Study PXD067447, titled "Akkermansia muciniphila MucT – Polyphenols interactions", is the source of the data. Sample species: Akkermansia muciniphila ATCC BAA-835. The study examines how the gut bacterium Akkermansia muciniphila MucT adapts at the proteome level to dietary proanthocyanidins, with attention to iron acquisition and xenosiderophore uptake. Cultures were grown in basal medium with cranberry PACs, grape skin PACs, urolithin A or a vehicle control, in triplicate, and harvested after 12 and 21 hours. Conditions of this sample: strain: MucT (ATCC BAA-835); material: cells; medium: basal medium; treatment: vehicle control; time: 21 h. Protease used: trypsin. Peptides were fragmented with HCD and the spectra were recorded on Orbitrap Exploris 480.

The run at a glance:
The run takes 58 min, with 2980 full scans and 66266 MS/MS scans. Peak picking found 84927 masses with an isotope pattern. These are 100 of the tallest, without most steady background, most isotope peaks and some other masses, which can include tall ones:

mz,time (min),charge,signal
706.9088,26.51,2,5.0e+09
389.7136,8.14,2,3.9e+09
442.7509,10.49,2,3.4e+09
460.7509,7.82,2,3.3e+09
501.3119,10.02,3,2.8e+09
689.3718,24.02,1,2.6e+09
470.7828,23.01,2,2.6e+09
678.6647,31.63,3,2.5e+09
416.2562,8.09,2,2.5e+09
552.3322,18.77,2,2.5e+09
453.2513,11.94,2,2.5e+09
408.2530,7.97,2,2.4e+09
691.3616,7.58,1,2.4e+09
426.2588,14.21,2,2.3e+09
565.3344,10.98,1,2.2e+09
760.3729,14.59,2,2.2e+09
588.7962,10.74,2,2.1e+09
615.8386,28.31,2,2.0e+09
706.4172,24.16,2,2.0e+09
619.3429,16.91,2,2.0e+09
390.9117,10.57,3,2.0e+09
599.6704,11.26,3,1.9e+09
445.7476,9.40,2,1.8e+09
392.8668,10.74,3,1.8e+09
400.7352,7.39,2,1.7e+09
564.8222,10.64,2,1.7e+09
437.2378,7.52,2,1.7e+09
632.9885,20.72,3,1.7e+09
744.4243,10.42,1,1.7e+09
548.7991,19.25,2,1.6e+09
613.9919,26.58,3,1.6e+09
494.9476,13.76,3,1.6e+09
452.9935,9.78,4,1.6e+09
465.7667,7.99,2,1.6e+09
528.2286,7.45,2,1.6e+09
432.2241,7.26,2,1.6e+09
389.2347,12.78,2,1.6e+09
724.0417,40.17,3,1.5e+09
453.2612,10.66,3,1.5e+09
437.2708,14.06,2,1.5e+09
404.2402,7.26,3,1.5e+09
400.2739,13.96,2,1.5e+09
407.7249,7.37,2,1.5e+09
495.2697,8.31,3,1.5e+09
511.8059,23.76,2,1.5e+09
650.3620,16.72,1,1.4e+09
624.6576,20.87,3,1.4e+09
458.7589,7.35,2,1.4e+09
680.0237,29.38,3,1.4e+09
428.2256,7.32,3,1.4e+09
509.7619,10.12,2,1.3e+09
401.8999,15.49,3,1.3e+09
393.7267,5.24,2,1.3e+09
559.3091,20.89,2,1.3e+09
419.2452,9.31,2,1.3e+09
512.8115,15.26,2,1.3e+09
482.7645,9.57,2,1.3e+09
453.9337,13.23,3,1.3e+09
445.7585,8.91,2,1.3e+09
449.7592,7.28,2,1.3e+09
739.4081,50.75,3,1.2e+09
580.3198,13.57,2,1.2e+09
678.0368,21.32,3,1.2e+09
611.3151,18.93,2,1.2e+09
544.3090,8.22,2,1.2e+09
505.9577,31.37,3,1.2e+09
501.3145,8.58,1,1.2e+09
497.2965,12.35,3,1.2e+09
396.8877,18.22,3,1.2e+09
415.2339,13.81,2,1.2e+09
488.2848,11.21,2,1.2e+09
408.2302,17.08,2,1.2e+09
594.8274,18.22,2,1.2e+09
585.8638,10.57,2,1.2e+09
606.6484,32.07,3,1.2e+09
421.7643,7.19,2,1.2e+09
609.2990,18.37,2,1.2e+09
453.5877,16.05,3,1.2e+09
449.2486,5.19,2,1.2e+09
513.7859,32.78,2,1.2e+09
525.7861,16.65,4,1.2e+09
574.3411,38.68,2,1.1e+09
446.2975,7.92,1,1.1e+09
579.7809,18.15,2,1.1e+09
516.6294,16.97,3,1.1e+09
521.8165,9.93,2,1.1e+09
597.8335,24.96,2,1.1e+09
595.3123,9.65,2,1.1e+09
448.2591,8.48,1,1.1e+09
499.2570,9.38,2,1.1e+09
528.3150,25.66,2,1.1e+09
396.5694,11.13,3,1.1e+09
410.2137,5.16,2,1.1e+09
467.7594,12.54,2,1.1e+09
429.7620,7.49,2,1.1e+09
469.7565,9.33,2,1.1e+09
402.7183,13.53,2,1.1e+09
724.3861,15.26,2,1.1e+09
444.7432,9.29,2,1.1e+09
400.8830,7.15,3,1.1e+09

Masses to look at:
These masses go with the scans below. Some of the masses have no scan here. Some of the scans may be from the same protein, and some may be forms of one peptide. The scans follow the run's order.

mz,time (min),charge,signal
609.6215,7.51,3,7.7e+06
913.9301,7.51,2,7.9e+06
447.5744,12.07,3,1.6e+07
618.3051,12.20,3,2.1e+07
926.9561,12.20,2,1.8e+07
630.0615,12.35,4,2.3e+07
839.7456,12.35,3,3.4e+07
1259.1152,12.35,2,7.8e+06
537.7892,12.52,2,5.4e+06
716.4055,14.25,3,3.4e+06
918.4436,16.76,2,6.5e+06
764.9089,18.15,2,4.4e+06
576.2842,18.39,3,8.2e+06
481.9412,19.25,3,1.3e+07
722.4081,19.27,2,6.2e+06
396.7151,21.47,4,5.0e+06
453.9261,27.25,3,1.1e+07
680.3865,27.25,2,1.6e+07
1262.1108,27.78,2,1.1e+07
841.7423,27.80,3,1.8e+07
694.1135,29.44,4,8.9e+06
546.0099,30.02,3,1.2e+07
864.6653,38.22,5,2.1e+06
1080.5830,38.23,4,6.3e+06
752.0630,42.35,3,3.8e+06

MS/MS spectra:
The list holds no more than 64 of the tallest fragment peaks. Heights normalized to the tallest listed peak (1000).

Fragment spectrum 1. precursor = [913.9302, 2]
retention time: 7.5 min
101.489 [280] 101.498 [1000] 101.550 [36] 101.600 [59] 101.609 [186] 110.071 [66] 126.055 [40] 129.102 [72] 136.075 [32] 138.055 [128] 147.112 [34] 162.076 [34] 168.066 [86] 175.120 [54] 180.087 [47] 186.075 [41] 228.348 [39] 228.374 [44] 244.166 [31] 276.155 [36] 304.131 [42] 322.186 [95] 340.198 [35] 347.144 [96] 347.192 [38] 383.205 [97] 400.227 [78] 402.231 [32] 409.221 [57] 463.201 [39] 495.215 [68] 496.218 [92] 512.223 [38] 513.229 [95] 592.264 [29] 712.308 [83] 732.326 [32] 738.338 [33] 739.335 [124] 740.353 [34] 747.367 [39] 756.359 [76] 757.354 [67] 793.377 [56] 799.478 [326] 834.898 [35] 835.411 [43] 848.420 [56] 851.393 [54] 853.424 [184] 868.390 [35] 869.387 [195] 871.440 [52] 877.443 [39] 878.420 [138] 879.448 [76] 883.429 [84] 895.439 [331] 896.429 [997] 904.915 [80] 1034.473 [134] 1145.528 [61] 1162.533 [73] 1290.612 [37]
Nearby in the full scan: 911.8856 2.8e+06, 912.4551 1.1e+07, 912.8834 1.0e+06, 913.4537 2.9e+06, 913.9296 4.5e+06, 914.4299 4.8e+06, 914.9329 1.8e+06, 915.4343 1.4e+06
Peak identities:
y1-H2O: 129.102
immonium Y: 136.075
y1: 147.112
y2: 276.155
b3-H2O: 304.131
y3: 347.192
b14-NH3 2+: 732.326
y7: 747.367
b7: 793.377
y15 2+: 834.898
y8: 848.420
y16 2+: 878.420
precursor-H2O 2+: 904.915
y10: 1034.473
y11-NH3: 1145.528
y11: 1162.533
y12: 1290.612
Matches:
- ASYTNKQGETSNAQAEK, probability 90%
From: Organic solvent tolerance-like N-terminal domain-containing protein (Amuc_0678, B2UPY0)

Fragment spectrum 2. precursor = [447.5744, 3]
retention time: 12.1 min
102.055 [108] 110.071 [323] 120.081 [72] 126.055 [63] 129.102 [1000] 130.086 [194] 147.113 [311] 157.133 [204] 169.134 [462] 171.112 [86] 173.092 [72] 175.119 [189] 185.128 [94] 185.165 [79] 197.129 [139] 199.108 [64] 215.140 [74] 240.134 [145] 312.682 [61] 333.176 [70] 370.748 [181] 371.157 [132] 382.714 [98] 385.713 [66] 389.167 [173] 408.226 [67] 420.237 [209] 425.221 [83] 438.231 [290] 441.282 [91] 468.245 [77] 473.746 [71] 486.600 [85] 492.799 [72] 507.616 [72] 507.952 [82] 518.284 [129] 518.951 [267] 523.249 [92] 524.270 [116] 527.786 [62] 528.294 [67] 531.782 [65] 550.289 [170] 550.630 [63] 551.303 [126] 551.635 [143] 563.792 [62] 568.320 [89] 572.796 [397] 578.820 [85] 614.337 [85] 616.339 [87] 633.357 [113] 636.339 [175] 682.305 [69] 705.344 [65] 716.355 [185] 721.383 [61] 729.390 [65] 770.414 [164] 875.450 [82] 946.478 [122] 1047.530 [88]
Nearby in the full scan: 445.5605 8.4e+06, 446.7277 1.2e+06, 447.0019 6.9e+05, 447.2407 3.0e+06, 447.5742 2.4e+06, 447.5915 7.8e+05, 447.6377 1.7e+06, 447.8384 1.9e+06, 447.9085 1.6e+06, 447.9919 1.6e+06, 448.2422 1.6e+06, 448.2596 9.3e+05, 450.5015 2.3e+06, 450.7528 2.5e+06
Peak identities:
immonium E: 102.055
y1-H2O: 129.102
y1-NH3: 130.086
y1: 147.113
a2: 169.134
b2: 197.129
y3: 333.176
y8 2+: 438.231
y9 2+: 473.746
y10 2+: 524.270
y11-H2O 2+: 563.792
y11 2+: 572.796
y6: 705.344
y8: 875.450
y9: 946.478
y10: 1047.530
Matches:
- PVPTAGLKEDGEK, probability 99%
From: Organic solvent tolerance-like N-terminal domain-containing protein (Amuc_0678, B2UPY0)

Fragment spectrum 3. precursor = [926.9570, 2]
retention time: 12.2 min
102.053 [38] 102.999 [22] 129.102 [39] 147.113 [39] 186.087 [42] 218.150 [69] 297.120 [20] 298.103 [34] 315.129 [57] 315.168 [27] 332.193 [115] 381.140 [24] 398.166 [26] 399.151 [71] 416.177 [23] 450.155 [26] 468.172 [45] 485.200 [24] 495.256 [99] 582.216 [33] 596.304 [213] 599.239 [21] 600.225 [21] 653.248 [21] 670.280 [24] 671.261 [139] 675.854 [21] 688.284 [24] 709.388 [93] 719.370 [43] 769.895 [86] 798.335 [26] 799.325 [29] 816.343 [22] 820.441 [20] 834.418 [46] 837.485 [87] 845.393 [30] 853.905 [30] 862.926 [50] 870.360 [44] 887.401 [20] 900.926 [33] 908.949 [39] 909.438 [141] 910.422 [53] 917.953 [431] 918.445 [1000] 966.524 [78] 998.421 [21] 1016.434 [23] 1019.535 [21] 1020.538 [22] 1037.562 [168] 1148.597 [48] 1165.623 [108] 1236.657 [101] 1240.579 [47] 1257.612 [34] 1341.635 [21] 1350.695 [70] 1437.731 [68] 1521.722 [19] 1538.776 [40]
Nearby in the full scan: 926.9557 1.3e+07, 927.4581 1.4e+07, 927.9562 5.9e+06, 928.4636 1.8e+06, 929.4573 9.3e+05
Peak identities:
y1-H2O: 129.102
y1: 147.113
b2: 186.087
y2: 218.150
b3-H2O: 297.120
b3-NH3: 298.103
b3: 315.129
y3-NH3: 315.168
y3: 332.193
b4-H2O: 398.166
b4-NH3: 399.151
b4: 416.177
b5-H2O: 485.200
y4: 495.256
y5: 596.304
b6-H2O: 599.239
b6-NH3: 600.225
b7-H2O: 670.280
b7-NH3: 671.261
y12 2+: 675.854
b7: 688.284
y6: 709.388
y13 2+: 719.370
y14 2+: 769.895
b8-H2O: 798.335
b8-NH3: 799.325
b8: 816.343
y15 2+: 834.418
y7: 837.485
b16-NH3 2+: 845.393
b16 2+: 853.905
y16 2+: 862.926
b9-NH3: 870.360
precursor-H2O 2+: 917.953
precursor-NH3 2+: 918.445
y8: 966.524
b10-H2O: 998.421
b10: 1016.434
y9-NH3: 1020.538
y9: 1037.562
y10-NH3: 1148.597
y10: 1165.623
y11: 1236.657
b12-NH3: 1240.579
b12: 1257.612
b13-NH3: 1341.635
y12: 1350.695
y13: 1437.731
b14: 1521.722
y14: 1538.776
Matches:
- QGETSNAQAEKITYNAK, probability 99%
From: Organic solvent tolerance-like N-terminal domain-containing protein (Amuc_0678, B2UPY0)

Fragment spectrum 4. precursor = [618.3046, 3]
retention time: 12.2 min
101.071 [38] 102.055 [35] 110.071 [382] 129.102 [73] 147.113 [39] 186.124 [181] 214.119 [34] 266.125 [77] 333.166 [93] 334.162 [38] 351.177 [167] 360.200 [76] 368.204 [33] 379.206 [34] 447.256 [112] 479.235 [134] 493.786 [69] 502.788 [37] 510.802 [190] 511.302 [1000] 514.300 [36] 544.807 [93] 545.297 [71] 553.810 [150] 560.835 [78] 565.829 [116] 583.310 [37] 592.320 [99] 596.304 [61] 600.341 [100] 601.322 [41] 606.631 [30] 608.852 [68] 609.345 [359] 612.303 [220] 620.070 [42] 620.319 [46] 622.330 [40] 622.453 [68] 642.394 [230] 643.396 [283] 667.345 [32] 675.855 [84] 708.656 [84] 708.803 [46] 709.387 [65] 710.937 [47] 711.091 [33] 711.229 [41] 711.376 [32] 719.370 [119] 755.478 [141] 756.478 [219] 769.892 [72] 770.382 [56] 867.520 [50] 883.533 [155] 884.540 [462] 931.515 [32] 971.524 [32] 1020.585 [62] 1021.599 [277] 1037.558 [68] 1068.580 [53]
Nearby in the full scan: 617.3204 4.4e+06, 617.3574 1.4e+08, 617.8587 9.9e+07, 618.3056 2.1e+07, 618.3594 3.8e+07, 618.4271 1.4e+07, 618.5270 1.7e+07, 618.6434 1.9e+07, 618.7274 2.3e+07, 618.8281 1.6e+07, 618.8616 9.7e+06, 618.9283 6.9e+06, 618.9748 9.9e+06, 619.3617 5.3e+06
Same neutral mass as scan 3, at another charge and at about the same time. The peaks in common include scan 3's y1, y5, y6, y9, y12 2+, y13 2+ and y14 2+.
Peak identities:
a1: 101.071
immonium E: 102.055
y1-H2O: 129.102
y1: 147.113
y10 2+: 583.310
y5: 596.304
precursor-H2O 3+: 612.303
y12-NH3 2+: 667.345
y12 2+: 675.855
y6: 709.387
y13 2+: 719.370
y14 2+: 769.892
y9: 1037.558
Matches:
- QGETSNAQAEKITYNAK, probability 90%
From: Organic solvent tolerance-like N-terminal domain-containing protein (Amuc_0678, B2UPY0)
Probably mixed in: NVHQIPRLEK, 2+, precursor 617.36. Ions: b2 214.119, b3 351.177, b4 479.235, b5 592.320, y5 642.394, y6 755.478, y7 883.533

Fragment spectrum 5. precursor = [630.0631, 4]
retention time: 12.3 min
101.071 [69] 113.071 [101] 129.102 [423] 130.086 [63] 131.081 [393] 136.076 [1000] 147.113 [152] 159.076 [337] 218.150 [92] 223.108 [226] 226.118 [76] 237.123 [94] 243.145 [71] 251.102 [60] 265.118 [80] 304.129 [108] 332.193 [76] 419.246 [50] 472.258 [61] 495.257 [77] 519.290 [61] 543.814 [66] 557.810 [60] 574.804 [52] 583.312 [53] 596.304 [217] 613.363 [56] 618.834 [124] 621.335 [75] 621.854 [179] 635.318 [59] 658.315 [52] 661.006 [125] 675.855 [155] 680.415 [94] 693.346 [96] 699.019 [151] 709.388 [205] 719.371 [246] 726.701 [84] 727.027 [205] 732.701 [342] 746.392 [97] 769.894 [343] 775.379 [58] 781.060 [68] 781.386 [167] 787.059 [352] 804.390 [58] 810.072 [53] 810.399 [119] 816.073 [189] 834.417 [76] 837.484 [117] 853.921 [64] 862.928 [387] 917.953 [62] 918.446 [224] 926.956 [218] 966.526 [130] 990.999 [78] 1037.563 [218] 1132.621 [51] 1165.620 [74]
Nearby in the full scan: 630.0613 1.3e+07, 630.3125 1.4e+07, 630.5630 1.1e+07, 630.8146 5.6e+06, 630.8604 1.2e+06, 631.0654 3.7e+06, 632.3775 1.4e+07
Compared with scan 3, the neutral mass is about 664.32 Da heavier. Shared peaks include that scan's y8, y9, y10, y12 2+, y13 2+, y14 2+, y15 2+ and y16 2+.
Peak identities:
immonium Q: 101.071
y1-H2O: 129.102
y1-NH3: 130.086
a2: 131.081
immonium Y: 136.076
y1: 147.113
b2: 159.076
y2: 218.150
internal SY-CO: 223.108
internal YT-CO: 237.123
internal NK: 243.145
internal SY: 251.102
internal YT: 265.118
b3-H2O: 304.129
y3: 332.193
y7 2+: 419.246
y4: 495.257
y9 2+: 519.290
y10-NH3 2+: 574.804
y10 2+: 583.312
y5: 596.304
y11 2+: 618.834
y18 3+: 661.006
y12 2+: 675.855
y19 3+: 699.019
y6: 709.388
y13 2+: 719.371
y20 3+: 732.701
y14 2+: 769.894
b7-H2O: 775.379
y21 3+: 787.059
y22 3+: 816.073
y15 2+: 834.417
y7: 837.484
y16-H2O 2+: 853.921
y16 2+: 862.928
y17-H2O 2+: 917.953
y17-NH3 2+: 918.446
y17 2+: 926.956
y8: 966.526
y18 2+: 990.999
y9: 1037.563
y10: 1165.620
Matches:
- ASYTNKQGETSNAQAEKITYNAK, probability 99%
From: Organic solvent tolerance-like N-terminal domain-containing protein (Amuc_0678, B2UPY0)

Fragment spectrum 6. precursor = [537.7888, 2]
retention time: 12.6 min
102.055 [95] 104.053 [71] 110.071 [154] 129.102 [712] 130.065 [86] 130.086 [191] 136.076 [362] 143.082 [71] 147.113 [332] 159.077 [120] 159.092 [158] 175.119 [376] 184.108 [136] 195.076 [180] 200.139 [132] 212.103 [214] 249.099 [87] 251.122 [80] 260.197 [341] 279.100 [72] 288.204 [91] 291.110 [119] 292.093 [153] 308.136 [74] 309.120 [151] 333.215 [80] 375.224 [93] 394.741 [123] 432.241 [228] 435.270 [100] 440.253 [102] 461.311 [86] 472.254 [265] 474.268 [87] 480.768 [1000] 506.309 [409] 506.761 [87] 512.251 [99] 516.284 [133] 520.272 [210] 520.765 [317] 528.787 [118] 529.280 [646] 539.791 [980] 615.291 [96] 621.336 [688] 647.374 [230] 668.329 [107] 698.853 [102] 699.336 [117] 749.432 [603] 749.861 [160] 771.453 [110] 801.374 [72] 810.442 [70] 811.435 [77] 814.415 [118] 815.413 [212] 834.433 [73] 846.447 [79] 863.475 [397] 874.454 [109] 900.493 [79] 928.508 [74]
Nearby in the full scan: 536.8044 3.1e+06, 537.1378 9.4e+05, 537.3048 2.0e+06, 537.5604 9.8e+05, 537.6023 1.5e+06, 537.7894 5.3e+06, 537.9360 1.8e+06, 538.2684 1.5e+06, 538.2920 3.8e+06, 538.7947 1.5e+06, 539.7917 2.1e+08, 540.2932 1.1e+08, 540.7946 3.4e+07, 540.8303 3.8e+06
Peak identities:
y1: 175.119
a2: 184.108
b2-NH3: 195.076
b2: 212.103
y2: 288.204
b3-H2O: 308.136
b3-NH3: 309.120
y6 2+: 375.224
y7 2+: 432.241
y3: 435.270
y8-NH3 2+: 472.254
y8 2+: 480.768
y4: 506.309
precursor-H2O 2+: 528.787
precursor-NH3 2+: 529.280
y5: 621.336
y6: 749.432
y7-NH3: 846.447
y7: 863.475
Matches:
- NPNKDAFIR, probability 99%
From: Organic solvent tolerance-like N-terminal domain-containing protein (Amuc_0678, B2UPY0)

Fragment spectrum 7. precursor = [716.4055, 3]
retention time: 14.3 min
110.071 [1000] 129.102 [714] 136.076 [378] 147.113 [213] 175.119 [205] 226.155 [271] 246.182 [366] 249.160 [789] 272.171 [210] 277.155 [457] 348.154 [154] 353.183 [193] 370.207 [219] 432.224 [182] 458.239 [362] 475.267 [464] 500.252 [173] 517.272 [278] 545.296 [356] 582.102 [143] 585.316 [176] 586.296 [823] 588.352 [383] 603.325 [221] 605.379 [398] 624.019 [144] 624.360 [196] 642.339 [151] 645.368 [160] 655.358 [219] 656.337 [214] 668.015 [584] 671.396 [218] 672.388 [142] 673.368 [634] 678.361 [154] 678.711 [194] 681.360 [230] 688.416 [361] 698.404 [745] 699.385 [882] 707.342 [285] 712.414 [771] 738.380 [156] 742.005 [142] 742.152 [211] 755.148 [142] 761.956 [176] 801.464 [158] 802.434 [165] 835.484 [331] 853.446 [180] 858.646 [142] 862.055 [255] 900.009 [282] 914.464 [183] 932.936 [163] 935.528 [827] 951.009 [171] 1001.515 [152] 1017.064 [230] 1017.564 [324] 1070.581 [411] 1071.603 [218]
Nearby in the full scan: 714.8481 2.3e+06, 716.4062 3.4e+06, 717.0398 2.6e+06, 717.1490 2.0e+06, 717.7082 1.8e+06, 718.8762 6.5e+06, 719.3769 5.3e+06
Peak identities:
y1-H2O: 129.102
immonium Y: 136.076
y1: 147.113
y2: 246.182
a2: 249.160
b2: 277.155
internal AEF: 348.154
y5: 545.296
y17 3+: 624.019
b12 2+: 673.368
y13 2+: 712.414
y14 2+: 761.956
b14 2+: 801.464
y15 2+: 835.484
y16 2+: 900.009
y17 2+: 935.528
b17 2+: 951.009
y18 2+: 1017.064
y18 2+ isotope: 1017.564
y10: 1070.581
Matches:
- IYAEFVPKKPGDKKPSDVK via the M+1 peak, probability 99%
From: Organic solvent tolerance-like N-terminal domain-containing protein (Amuc_0678, B2UPY0)

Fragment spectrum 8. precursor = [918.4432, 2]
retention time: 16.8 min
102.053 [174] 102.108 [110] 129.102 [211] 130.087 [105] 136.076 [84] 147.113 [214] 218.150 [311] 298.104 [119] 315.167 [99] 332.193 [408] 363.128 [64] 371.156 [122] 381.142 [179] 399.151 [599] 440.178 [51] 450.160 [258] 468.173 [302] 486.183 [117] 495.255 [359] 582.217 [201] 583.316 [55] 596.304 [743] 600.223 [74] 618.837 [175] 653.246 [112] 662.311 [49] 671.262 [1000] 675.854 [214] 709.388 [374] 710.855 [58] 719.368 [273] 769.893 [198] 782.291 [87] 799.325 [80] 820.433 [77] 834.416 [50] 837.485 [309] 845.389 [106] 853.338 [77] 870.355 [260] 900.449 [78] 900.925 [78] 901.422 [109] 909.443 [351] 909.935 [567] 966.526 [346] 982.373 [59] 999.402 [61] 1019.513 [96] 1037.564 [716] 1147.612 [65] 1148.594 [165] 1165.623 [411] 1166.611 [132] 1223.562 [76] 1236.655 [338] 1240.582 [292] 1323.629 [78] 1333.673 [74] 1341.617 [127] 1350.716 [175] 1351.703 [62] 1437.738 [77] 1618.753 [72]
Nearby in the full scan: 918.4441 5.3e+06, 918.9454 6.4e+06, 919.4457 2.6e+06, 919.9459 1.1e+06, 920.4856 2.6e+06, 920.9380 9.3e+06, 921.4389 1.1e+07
Compared with scan 4, this peptide measures about 17.02 Da lighter. Recurring here: that scan's y1, y5, y6, y9, y10 2+, y12 2+, y13 2+ and y14 2+.
Peak identities:
y1-H2O: 129.102
y1-NH3: 130.087
immonium Y: 136.076
y1: 147.113
y2: 218.150
b3: 298.104
y3-NH3: 315.167
y3: 332.193
a4: 371.156
b4-H2O: 381.142
b4: 399.151
b5-H2O: 468.173
b5: 486.183
y4: 495.255
b6-H2O: 582.217
y10 2+: 583.316
y5: 596.304
b6: 600.223
y11 2+: 618.837
b13-H2O 2+: 662.311
b7: 671.262
y12 2+: 675.854
y6: 709.388
y13-NH3 2+: 710.855
y13 2+: 719.368
y14 2+: 769.893
b8-NH3: 782.291
b8: 799.325
y15 2+: 834.416
y7: 837.485
b16 2+: 845.389
b9-NH3: 853.338
b9: 870.355
precursor-H2O 2+: 909.443
precursor-NH3 2+: 909.935
y8: 966.526
b10-NH3: 982.373
b10: 999.402
y9: 1037.564
y10-H2O: 1147.612
y10-NH3: 1148.594
y10: 1165.623
b12-NH3: 1223.562
y11: 1236.655
b12: 1240.582
b13-H2O: 1323.629
y12-NH3: 1333.673
b13: 1341.617
y13: 1437.738
Matches:
- [Gln->pyro-Glu]-QGETSNAQAEKITYNAK, probability 99%
From: Organic solvent tolerance-like N-terminal domain-containing protein (Amuc_0678, B2UPY0)

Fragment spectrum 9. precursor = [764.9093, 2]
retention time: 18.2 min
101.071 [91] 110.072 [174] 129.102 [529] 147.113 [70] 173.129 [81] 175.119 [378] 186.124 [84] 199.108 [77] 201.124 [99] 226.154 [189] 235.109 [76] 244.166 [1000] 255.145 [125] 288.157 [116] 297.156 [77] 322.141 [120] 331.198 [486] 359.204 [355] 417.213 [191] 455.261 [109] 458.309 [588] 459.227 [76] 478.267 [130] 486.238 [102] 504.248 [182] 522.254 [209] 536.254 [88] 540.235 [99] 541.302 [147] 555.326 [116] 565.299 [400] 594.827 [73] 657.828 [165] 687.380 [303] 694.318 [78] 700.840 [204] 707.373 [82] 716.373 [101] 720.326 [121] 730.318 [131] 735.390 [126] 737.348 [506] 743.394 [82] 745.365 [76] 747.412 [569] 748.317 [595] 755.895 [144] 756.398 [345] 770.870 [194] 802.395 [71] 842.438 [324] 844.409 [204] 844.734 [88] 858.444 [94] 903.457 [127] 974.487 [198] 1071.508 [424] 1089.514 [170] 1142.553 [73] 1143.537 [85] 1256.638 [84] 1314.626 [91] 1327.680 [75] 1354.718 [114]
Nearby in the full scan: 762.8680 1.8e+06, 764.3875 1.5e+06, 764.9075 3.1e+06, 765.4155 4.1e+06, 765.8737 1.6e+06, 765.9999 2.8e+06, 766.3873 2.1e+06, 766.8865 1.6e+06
Peak identities:
y1: 175.119
y4: 458.309
b10 2+: 536.254
b5: 555.326
y6: 687.380
precursor-H2O 2+: 755.895
precursor-NH3 2+: 756.398
y7: 802.395
b8: 842.438
y8: 903.457
y9: 974.487
b10: 1071.508
y10: 1089.514
b11: 1142.553
y12-NH3: 1327.680
b13: 1354.718
Matches:
- IAVRDATDNDALVR, probability 99%
From: Aminotransferase (Amuc_1749, B2UML1)

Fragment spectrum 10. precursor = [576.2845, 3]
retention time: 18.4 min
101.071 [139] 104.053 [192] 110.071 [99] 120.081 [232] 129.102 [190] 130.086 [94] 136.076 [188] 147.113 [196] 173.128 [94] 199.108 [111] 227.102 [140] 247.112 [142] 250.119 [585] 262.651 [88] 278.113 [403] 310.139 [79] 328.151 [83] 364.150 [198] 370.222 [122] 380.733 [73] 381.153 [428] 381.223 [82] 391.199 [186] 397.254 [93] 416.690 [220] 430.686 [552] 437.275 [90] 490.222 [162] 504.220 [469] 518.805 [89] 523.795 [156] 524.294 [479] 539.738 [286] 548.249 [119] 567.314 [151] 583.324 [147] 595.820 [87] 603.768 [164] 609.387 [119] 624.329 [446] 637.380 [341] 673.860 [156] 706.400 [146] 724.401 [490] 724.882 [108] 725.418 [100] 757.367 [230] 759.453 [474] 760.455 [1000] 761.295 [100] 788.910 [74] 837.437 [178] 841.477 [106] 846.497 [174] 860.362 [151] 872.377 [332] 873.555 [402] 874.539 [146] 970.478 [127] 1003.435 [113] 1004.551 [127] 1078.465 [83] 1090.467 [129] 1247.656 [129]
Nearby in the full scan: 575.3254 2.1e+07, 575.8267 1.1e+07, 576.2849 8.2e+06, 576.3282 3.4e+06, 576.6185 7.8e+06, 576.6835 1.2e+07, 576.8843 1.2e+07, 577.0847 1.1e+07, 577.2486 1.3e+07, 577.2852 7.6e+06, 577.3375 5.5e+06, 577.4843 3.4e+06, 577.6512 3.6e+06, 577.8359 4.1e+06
Peak identities:
immonium M: 104.053
immonium H: 110.071
b2-NH3 2+: 120.081
y1-H2O: 129.102
y1-NH3: 130.086
y1: 147.113
b5 2+: 262.651
b3: 370.222
y3: 397.254
b5: 524.294
y5: 583.324
a6: 609.387
b6: 637.380
b7-H2O: 706.400
y6: 757.367
b8-H2O: 837.437
b9: 970.478
y8: 1003.435
y9: 1090.467
Matches:
- VRNPGLSMDC[Propionamide]ADHLK, probability 70%
From: Organic solvent tolerance-like N-terminal domain-containing protein (Amuc_0678, B2UPY0), if the peptide is right

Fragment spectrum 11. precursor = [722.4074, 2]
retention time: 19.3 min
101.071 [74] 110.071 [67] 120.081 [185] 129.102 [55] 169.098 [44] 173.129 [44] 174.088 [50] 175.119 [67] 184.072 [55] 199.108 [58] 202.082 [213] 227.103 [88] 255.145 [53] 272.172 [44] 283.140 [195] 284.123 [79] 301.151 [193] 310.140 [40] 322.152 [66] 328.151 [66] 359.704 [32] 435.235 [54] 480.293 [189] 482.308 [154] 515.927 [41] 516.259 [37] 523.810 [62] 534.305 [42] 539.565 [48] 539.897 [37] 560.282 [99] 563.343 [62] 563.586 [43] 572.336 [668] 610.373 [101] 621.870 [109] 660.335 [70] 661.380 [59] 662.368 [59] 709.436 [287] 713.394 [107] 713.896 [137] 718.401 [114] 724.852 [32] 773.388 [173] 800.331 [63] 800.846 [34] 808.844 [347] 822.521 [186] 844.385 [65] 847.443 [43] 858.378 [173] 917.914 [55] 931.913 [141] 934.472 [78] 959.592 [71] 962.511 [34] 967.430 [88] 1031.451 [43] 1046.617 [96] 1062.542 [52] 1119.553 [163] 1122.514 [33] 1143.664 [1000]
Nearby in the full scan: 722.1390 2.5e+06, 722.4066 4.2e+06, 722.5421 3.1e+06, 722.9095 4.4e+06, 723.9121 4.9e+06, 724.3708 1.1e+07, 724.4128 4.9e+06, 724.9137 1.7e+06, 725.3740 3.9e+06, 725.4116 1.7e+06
Peak identities:
immonium Q: 101.071
immonium H: 110.071
a2: 174.088
y1: 175.119
b2-H2O: 184.072
b2: 202.082
y2-NH3: 255.145
y2: 272.172
b3-H2O: 283.140
b3-NH3: 284.123
b3: 301.151
internal PSH: 322.152
internal PSHI: 435.235
y8 2+: 480.293
y4: 482.308
y9 2+: 523.810
internal PSHIV: 534.305
y10 2+: 572.336
y5: 610.373
y11 2+: 621.870
y6: 709.436
precursor-NH3 2+: 713.896
y7: 822.521
b9: 962.511
y9: 1046.617
y10: 1143.664
Matches:
- NSVPSHIVQPLPR, probability 99%
From: Organic solvent tolerance-like N-terminal domain-containing protein (Amuc_0678, B2UPY0)

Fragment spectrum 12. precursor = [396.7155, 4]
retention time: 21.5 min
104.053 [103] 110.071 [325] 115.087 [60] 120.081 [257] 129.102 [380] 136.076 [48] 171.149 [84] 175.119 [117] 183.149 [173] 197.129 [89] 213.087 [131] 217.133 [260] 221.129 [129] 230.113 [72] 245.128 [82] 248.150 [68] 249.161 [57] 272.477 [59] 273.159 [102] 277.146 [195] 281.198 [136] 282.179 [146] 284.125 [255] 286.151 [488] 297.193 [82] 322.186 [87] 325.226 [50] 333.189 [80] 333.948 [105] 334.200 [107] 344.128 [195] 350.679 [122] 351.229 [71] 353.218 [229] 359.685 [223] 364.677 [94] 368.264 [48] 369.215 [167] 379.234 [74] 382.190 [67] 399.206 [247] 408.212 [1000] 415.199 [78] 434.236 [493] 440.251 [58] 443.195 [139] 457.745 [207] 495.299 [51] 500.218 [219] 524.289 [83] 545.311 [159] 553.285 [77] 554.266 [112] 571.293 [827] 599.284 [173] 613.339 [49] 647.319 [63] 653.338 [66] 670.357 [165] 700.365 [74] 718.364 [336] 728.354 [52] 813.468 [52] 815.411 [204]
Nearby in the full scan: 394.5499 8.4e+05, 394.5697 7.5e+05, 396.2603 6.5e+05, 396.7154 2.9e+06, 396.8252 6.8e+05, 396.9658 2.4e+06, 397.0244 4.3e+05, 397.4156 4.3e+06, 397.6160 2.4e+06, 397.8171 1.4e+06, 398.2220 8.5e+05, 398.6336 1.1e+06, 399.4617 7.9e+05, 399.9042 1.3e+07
Peak identities:
immonium M: 104.053
immonium H: 110.071
immonium F: 120.081
y1: 175.119
internal VP: 197.129
internal PD: 213.087
y2-NH3: 245.128
y7 3+: 272.477
b5-H2O 2+: 277.146
b5 2+: 286.151
b3: 325.226
y3: 333.189
internal PDM: 344.128
y6-H2O 2+: 350.679
y6 2+: 359.685
internal PFH: 382.190
y7-H2O 2+: 399.206
y7 2+: 408.212
y4: 434.236
b4: 440.251
internal PDMV: 443.195
y8 2+: 457.745
b5-H2O: 553.285
b5-NH3: 554.266
b5: 571.293
b6-NH3: 653.338
b6: 670.357
y6: 718.364
y7: 815.411
Matches:
- VKPDMVVPFHTASR, probability 98%
From: Aminotransferase (Amuc_1749, B2UML1)

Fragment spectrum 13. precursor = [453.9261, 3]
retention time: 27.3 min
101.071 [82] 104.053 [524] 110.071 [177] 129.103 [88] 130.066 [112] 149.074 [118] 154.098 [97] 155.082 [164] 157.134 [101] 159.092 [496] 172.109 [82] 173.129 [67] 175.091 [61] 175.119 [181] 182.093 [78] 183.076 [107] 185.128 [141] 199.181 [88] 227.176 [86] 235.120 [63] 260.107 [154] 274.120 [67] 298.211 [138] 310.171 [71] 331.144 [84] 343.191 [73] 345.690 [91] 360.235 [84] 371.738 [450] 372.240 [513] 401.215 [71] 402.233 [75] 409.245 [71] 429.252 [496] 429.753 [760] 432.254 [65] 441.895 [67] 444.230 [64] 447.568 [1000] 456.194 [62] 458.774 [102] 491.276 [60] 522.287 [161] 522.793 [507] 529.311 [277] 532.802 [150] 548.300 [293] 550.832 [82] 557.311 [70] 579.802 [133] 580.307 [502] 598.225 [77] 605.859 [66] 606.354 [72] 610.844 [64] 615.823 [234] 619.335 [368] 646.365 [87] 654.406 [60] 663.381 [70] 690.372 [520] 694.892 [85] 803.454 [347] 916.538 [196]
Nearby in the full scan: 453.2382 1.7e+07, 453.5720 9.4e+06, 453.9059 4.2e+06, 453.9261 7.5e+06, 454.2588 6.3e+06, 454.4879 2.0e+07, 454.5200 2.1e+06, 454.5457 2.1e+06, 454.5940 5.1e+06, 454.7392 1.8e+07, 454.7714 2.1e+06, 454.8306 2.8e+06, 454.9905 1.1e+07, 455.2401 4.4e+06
Peak identities:
immonium Q: 101.071
immonium M: 104.053
y3-NH3 2+: 172.109
y1: 175.119
b2: 260.107
internal AII: 298.211
y6 2+: 310.171
b3: 331.144
y7 2+: 345.690
y3: 360.235
y8 2+: 402.233
b4: 444.230
y9 2+: 458.774
y4: 491.276
y5: 548.300
y11 2+: 550.832
b5: 557.311
y12-NH3 2+: 606.354
y6: 619.335
y7: 690.372
y8: 803.454
y9: 916.538
Matches:
- MQAIILAAGMGKR, probability 99%
From: Aminotransferase (Amuc_1749, B2UML1)

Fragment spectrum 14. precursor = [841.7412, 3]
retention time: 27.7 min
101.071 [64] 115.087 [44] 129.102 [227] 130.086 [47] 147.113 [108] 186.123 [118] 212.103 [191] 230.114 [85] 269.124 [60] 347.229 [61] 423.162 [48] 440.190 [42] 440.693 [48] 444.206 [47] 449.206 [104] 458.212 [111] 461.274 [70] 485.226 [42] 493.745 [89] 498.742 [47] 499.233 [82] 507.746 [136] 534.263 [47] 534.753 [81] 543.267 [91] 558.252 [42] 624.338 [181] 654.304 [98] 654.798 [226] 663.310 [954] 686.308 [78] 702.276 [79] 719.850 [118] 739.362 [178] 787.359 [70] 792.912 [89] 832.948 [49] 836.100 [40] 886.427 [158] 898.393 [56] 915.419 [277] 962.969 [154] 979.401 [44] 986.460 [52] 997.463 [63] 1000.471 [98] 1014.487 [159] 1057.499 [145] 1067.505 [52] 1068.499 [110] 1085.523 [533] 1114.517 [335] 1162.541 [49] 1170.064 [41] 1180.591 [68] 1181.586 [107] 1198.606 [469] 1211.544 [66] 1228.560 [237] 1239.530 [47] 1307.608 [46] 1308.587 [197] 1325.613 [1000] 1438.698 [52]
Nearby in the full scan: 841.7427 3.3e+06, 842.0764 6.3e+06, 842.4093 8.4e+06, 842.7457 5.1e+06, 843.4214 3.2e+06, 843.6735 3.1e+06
Peak identities:
immonium Q: 101.071
y1-H2O: 129.102
y1-NH3: 130.086
y1: 147.113
b2: 186.123
internal PN: 212.103
internal QT: 230.114
internal PNG: 269.124
y3: 347.229
internal PNGGN: 440.190
b4: 444.206
b8-H2O 2+: 449.206
b8 2+: 458.212
y4: 461.274
b9-H2O 2+: 498.742
b9-NH3 2+: 499.233
b9 2+: 507.746
b10-H2O 2+: 534.263
b10-NH3 2+: 534.753
b10 2+: 543.267
b5: 558.252
y5: 624.338
y12-H2O 2+: 654.304
y12-NH3 2+: 654.798
y12 2+: 663.310
b6: 686.308
y13 2+: 719.850
y6: 739.362
b7: 787.359
y7: 886.427
b8-NH3: 898.393
b8: 915.419
b9-NH3: 997.463
y8: 1000.471
b9: 1014.487
y9: 1057.499
b10-H2O: 1067.505
b10-NH3: 1068.499
b10: 1085.523
y10: 1114.517
b11-H2O: 1180.591
b11-NH3: 1181.586
b11: 1198.606
y11-NH3: 1211.544
y11: 1228.560
y12-H2O: 1307.608
y12-NH3: 1308.587
y12: 1325.613
y13: 1438.698
Matches:
- GKEENQTQVALPNGGNFDYNSIK, probability 99%
From: Organic solvent tolerance-like N-terminal domain-containing protein (Amuc_0678, B2UPY0)

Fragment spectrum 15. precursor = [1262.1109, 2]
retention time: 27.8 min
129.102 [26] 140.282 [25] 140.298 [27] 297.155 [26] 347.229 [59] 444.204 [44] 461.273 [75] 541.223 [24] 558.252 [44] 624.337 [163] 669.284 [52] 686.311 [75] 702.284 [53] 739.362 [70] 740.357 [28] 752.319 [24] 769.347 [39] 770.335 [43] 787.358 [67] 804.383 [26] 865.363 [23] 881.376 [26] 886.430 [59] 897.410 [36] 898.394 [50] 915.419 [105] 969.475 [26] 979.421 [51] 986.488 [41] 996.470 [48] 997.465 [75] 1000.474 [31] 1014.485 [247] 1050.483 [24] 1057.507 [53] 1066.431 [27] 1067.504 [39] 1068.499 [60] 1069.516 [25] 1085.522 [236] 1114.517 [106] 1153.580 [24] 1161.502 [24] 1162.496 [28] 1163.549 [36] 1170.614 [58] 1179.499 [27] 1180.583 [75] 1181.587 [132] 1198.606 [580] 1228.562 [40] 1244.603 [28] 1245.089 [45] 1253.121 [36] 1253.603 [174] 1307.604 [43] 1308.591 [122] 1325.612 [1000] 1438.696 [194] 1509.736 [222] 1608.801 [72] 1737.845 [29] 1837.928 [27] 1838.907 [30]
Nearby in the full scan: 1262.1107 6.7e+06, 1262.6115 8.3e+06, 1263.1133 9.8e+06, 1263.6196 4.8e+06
The same neutral mass as scan 14, in a different charge state and at about the same time. The peaks in common include that scan's y5, y6, y7, y8, y10, y11, y12 and y13.
Peak identities:
y1-H2O: 129.102
b3-H2O: 297.155
y3: 347.229
y4: 461.273
b5-NH3: 541.223
b5: 558.252
y5: 624.337
b6-NH3: 669.284
b6: 686.311
y6: 739.362
b7-H2O: 769.347
b7-NH3: 770.335
b7: 787.358
y7: 886.430
b8-H2O: 897.410
b8-NH3: 898.394
b8: 915.419
a9: 986.488
b9-H2O: 996.470
b9-NH3: 997.465
y8: 1000.474
b9: 1014.485
b10-H2O: 1067.504
b10-NH3: 1068.499
b10: 1085.522
y10: 1114.517
a11: 1170.614
b11-NH3: 1181.587
b11: 1198.606
y11: 1228.562
precursor-NH3 2+: 1253.603
y12-H2O: 1307.604
y12-NH3: 1308.591
y12: 1325.612
y13: 1438.696
y14: 1509.736
y15: 1608.801
Matches:
- GKEENQTQVALPNGGNFDYNSIK, probability 99%
From: Organic solvent tolerance-like N-terminal domain-containing protein (Amuc_0678, B2UPY0)

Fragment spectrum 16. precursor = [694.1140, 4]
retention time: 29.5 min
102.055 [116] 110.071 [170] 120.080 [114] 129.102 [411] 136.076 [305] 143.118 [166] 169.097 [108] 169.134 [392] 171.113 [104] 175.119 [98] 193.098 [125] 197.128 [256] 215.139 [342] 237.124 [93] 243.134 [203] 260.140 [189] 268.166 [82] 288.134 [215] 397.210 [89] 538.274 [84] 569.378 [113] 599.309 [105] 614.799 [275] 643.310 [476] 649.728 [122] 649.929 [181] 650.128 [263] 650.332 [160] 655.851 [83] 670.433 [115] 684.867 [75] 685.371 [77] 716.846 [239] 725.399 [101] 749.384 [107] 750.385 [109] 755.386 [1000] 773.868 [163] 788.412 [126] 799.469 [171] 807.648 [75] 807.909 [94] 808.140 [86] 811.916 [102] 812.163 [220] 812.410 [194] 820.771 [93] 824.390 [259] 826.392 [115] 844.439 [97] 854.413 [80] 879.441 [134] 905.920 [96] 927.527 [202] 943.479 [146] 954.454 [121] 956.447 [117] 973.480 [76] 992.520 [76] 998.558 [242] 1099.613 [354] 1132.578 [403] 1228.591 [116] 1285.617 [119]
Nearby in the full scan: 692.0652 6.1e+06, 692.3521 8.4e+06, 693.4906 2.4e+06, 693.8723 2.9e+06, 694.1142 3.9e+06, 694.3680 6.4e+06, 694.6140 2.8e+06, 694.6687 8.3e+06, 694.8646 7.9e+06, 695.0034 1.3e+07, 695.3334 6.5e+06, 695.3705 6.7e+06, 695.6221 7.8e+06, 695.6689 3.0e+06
Peak identities:
a1: 102.055
y1-H2O: 129.102
immonium Y: 136.076
a2: 215.139
b2: 243.134
internal APV: 268.166
y21 3+: 755.386
y22 3+: 788.412
y7: 826.392
y24 3+: 844.439
y8: 954.454
y21 2+: 1132.578
Matches:
- ELAPVPTAGLKEDGEKAIQTYSAQEK, probability 60%
From: Organic solvent tolerance-like N-terminal domain-containing protein (Amuc_0678, B2UPY0), if the peptide is right
Probably mixed in: TWTAQETPLLAR, 2+, precursor 693.87. Ions: y1 175.119, b2 288.134, y5 569.378, y7 799.469, y8 927.527, y9 998.558, y10 1099.613

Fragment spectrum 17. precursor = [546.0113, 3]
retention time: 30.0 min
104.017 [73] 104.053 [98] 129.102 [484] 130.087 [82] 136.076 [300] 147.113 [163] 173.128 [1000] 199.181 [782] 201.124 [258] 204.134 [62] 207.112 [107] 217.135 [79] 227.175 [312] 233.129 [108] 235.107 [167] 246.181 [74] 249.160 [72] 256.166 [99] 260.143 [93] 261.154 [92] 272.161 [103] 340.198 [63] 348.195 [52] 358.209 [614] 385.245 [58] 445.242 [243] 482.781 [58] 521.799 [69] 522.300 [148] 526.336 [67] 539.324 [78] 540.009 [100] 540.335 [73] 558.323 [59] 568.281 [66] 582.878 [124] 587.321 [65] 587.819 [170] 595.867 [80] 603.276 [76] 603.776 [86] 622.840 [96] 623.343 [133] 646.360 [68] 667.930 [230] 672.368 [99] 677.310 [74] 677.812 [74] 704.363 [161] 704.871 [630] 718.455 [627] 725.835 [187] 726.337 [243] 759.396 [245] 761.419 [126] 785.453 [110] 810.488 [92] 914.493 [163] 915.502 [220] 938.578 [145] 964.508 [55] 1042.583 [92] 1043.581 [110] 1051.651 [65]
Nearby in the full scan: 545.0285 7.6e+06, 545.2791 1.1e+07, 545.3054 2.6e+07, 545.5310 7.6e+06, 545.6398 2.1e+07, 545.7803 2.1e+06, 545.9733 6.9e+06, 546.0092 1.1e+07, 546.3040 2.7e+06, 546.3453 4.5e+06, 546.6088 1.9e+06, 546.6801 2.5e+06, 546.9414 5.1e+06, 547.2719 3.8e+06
Peak identities:
y1-H2O: 129.102
y1-NH3: 130.087
y1: 147.113
a2: 173.128
b2: 201.124
y2: 246.181
internal LTG: 272.161
internal LTGL: 385.245
y9 2+: 526.336
b10 2+: 539.324
precursor-H2O 3+: 540.009
precursor-NH3 3+: 540.335
y10 2+: 582.878
y12 2+: 667.930
y13 2+: 718.455
y7: 810.488
y8: 938.578
Matches:
- SLTGLLLKNHSILVK, probability 99%
From: Aminotransferase (Amuc_1749, B2UML1)
Probably mixed in: ILYAMKELNLSPGGK, 3+, precursor 545.31. Ions: y2 204.134, b2 227.175, y3 261.154, y4 358.209, y5 445.242, y6 558.323, y7 672.368, y8 785.453, y9 914.493

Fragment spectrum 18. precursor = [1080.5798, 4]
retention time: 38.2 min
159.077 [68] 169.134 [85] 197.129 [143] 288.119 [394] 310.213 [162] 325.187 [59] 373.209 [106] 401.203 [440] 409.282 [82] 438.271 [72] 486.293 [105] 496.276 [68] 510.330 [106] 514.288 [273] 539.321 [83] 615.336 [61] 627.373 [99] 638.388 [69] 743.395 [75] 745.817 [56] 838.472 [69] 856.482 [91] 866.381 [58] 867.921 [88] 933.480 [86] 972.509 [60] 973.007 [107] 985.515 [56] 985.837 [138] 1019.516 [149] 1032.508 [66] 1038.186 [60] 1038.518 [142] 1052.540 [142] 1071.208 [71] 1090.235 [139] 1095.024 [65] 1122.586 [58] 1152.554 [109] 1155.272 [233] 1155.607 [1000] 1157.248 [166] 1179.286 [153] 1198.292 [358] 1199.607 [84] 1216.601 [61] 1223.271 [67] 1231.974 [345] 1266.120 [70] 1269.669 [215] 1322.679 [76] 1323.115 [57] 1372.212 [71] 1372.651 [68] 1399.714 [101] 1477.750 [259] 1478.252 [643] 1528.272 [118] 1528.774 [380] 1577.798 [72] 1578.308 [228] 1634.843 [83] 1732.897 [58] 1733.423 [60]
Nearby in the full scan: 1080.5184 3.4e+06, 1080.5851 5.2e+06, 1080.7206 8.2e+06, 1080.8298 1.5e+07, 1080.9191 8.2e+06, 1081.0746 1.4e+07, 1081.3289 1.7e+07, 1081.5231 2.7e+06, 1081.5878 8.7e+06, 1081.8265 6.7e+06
Peak identities:
b2: 159.077
b3: 288.119
internal PVI: 310.213
internal GAPV: 325.187
a4: 373.209
b4: 401.203
internal PVIV: 409.282
a5: 486.293
b5-H2O: 496.276
internal PVIVT: 510.330
b5: 514.288
b6: 627.373
b9-H2O: 838.472
b9: 856.482
y15 2+: 867.921
y26 3+: 985.515
y19 2+: 1095.024
y31 3+: 1155.272
y26 2+: 1477.750
y26 2+ isotope: 1478.252
y27 2+: 1528.272
y27 2+ isotope: 1528.774
y28 2+: 1577.798
y28 2+ isotope: 1578.308
Matches:
- TGEIILTGAPVIVTPDVIVKNPNKDAFIRVYSNGNMYGSR, probability 90%
From: Organic solvent tolerance-like N-terminal domain-containing protein (Amuc_0678, B2UPY0)

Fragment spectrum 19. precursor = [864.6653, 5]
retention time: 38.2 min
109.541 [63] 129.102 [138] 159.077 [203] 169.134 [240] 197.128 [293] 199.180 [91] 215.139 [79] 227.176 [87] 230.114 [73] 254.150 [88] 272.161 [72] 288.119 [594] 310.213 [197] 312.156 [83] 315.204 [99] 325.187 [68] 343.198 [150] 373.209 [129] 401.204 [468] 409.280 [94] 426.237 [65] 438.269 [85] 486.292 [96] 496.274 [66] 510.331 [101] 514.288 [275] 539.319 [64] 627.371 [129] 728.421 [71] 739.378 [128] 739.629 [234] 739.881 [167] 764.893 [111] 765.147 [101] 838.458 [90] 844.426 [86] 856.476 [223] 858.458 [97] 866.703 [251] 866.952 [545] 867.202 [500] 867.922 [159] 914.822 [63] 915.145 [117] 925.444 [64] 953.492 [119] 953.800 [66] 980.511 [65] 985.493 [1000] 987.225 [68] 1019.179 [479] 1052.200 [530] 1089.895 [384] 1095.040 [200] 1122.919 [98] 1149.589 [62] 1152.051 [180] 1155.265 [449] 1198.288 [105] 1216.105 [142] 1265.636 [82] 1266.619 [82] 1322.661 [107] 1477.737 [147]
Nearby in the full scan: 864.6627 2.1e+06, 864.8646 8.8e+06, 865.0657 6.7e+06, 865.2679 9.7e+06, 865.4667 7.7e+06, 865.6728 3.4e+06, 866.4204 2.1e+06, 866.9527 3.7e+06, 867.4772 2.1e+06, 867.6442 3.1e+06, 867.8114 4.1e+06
Same neutral mass as scan 18, in a different charge state and at about the same time. The peaks in common include scan 18's b5, b6, b9, y15 2+, y19 2+, y26 2+, y26 3+ and y31 3+.
Peak identities:
b2: 159.077
internal PV-CO: 169.134
internal PV: 197.128
internal II-CO: 199.180
internal LT: 215.139
internal II: 227.176
internal TGA: 230.114
internal LTG-H2O: 254.150
internal LTG: 272.161
b3: 288.119
internal PVI: 310.213
internal PDV: 312.156
internal GAPV: 325.187
internal LTGA: 343.198
a4: 373.209
b4: 401.204
internal PVIV: 409.280
a5: 486.292
b5-H2O: 496.274
internal PVIVT: 510.331
b5: 514.288
b6: 627.371
b7: 728.421
b9-H2O: 838.458
b9: 856.476
y15 2+: 867.922
y24 3+: 914.822
y16 2+: 925.444
y26 3+: 985.493
y27 3+: 1019.179
y28 3+: 1052.200
y29 3+: 1089.895
y19 2+: 1095.040
y30 3+: 1122.919
y20 2+: 1152.051
y31 3+: 1155.265
y21 2+: 1216.105
y22 2+: 1265.636
y26 2+: 1477.737
Matches:
- TGEIILTGAPVIVTPDVIVKNPNKDAFIRVYSNGNMYGSR, probability 90%
From: Organic solvent tolerance-like N-terminal domain-containing protein (Amuc_0678, B2UPY0)

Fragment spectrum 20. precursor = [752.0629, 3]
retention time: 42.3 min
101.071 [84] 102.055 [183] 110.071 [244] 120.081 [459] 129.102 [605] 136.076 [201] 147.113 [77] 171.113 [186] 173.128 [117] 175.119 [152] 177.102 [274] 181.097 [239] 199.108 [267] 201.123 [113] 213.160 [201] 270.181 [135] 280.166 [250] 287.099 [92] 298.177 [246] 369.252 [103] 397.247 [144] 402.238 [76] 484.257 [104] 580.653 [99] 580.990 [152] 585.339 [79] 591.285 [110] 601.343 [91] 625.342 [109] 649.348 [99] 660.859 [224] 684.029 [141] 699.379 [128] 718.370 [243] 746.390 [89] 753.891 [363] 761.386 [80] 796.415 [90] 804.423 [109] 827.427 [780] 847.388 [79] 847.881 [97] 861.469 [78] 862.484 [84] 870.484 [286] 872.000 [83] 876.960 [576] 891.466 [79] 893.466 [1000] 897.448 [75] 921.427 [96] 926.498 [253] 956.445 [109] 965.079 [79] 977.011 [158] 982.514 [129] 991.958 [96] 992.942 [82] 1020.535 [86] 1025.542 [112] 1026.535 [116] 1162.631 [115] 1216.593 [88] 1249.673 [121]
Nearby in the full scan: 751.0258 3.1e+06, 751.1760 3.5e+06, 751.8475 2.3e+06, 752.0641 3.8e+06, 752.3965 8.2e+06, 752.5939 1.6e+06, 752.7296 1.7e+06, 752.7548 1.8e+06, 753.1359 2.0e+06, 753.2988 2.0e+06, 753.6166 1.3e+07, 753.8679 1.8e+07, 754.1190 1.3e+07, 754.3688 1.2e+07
Peak identities: no assignments
Matches: no confident match

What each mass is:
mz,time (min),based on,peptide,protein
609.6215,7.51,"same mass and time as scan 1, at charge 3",ASYTNKQGETSNAQAEK,Organic solvent tolerance-like N-terminal domain-containing protein (B2UPY0)
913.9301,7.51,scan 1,ASYTNKQGETSNAQAEK,Organic solvent tolerance-like N-terminal domain-containing protein (B2UPY0)
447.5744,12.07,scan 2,PVPTAGLKEDGEK,Organic solvent tolerance-like N-terminal domain-containing protein (B2UPY0)
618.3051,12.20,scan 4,QGETSNAQAEKITYNAK,Organic solvent tolerance-like N-terminal domain-containing protein (B2UPY0)
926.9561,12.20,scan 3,QGETSNAQAEKITYNAK,Organic solvent tolerance-like N-terminal domain-containing protein (B2UPY0)
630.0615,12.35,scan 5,ASYTNKQGETSNAQAEKITYNAK,Organic solvent tolerance-like N-terminal domain-containing protein (B2UPY0)
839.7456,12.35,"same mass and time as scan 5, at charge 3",ASYTNKQGETSNAQAEKITYNAK,Organic solvent tolerance-like N-terminal domain-containing protein (B2UPY0)
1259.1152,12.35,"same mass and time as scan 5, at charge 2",ASYTNKQGETSNAQAEKITYNAK,Organic solvent tolerance-like N-terminal domain-containing protein (B2UPY0)
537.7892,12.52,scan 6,NPNKDAFIR,Organic solvent tolerance-like N-terminal domain-containing protein (B2UPY0)
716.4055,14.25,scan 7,IYAEFVPKKPGDKKPSDVK via the M+1 peak,Organic solvent tolerance-like N-terminal domain-containing protein (B2UPY0)
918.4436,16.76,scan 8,[Gln->pyro-Glu]-QGETSNAQAEKITYNAK,Organic solvent tolerance-like N-terminal domain-containing protein (B2UPY0)
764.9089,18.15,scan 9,IAVRDATDNDALVR,Aminotransferase (B2UML1)
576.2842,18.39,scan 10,VRNPGLSMDC[Propionamide]ADHLK (uncertain),"Organic solvent tolerance-like N-terminal domain-containing protein (B2UPY0), if the peptide is right"
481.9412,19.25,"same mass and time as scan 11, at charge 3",NSVPSHIVQPLPR,Organic solvent tolerance-like N-terminal domain-containing protein (B2UPY0)
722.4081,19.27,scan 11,NSVPSHIVQPLPR,Organic solvent tolerance-like N-terminal domain-containing protein (B2UPY0)
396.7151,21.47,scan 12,VKPDMVVPFHTASR,Aminotransferase (B2UML1)
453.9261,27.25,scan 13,MQAIILAAGMGKR,Aminotransferase (B2UML1)
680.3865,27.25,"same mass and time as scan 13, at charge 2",MQAIILAAGMGKR,Aminotransferase (B2UML1)
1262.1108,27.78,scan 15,GKEENQTQVALPNGGNFDYNSIK,Organic solvent tolerance-like N-terminal domain-containing protein (B2UPY0)
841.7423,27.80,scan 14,GKEENQTQVALPNGGNFDYNSIK,Organic solvent tolerance-like N-terminal domain-containing protein (B2UPY0)
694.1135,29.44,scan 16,ELAPVPTAGLKEDGEKAIQTYSAQEK (uncertain),"Organic solvent tolerance-like N-terminal domain-containing protein (B2UPY0), if the peptide is right"
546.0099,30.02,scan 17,SLTGLLLKNHSILVK,Aminotransferase (B2UML1)
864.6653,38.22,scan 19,TGEIILTGAPVIVTPDVIVKNPNKDAFIRVYSNGNMYGSR,Organic solvent tolerance-like N-terminal domain-containing protein (B2UPY0)
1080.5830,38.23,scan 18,TGEIILTGAPVIVTPDVIVKNPNKDAFIRVYSNGNMYGSR,Organic solvent tolerance-like N-terminal domain-containing protein (B2UPY0)
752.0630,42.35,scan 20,no label,-

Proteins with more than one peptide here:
- Scans 1, 2, 3, 4, 5, 6, 7, 8, 11, 14, 15, 18 and 19: 9 peptides of Organic solvent tolerance-like N-terminal domain-containing protein (Amuc_0678, B2UPY0). These scans cover residues 21-33, 67-79, 178-196, 200-222 and 232-294 of its 319 residues. Scans 10 and 16 may belong here too.
- Scans 9, 12, 13 and 17: 4 peptides of Aminotransferase (Amuc_1749, B2UML1). These scans cover residues 1-13, 357-370, 557-571 and 587-600 of its 630 residues.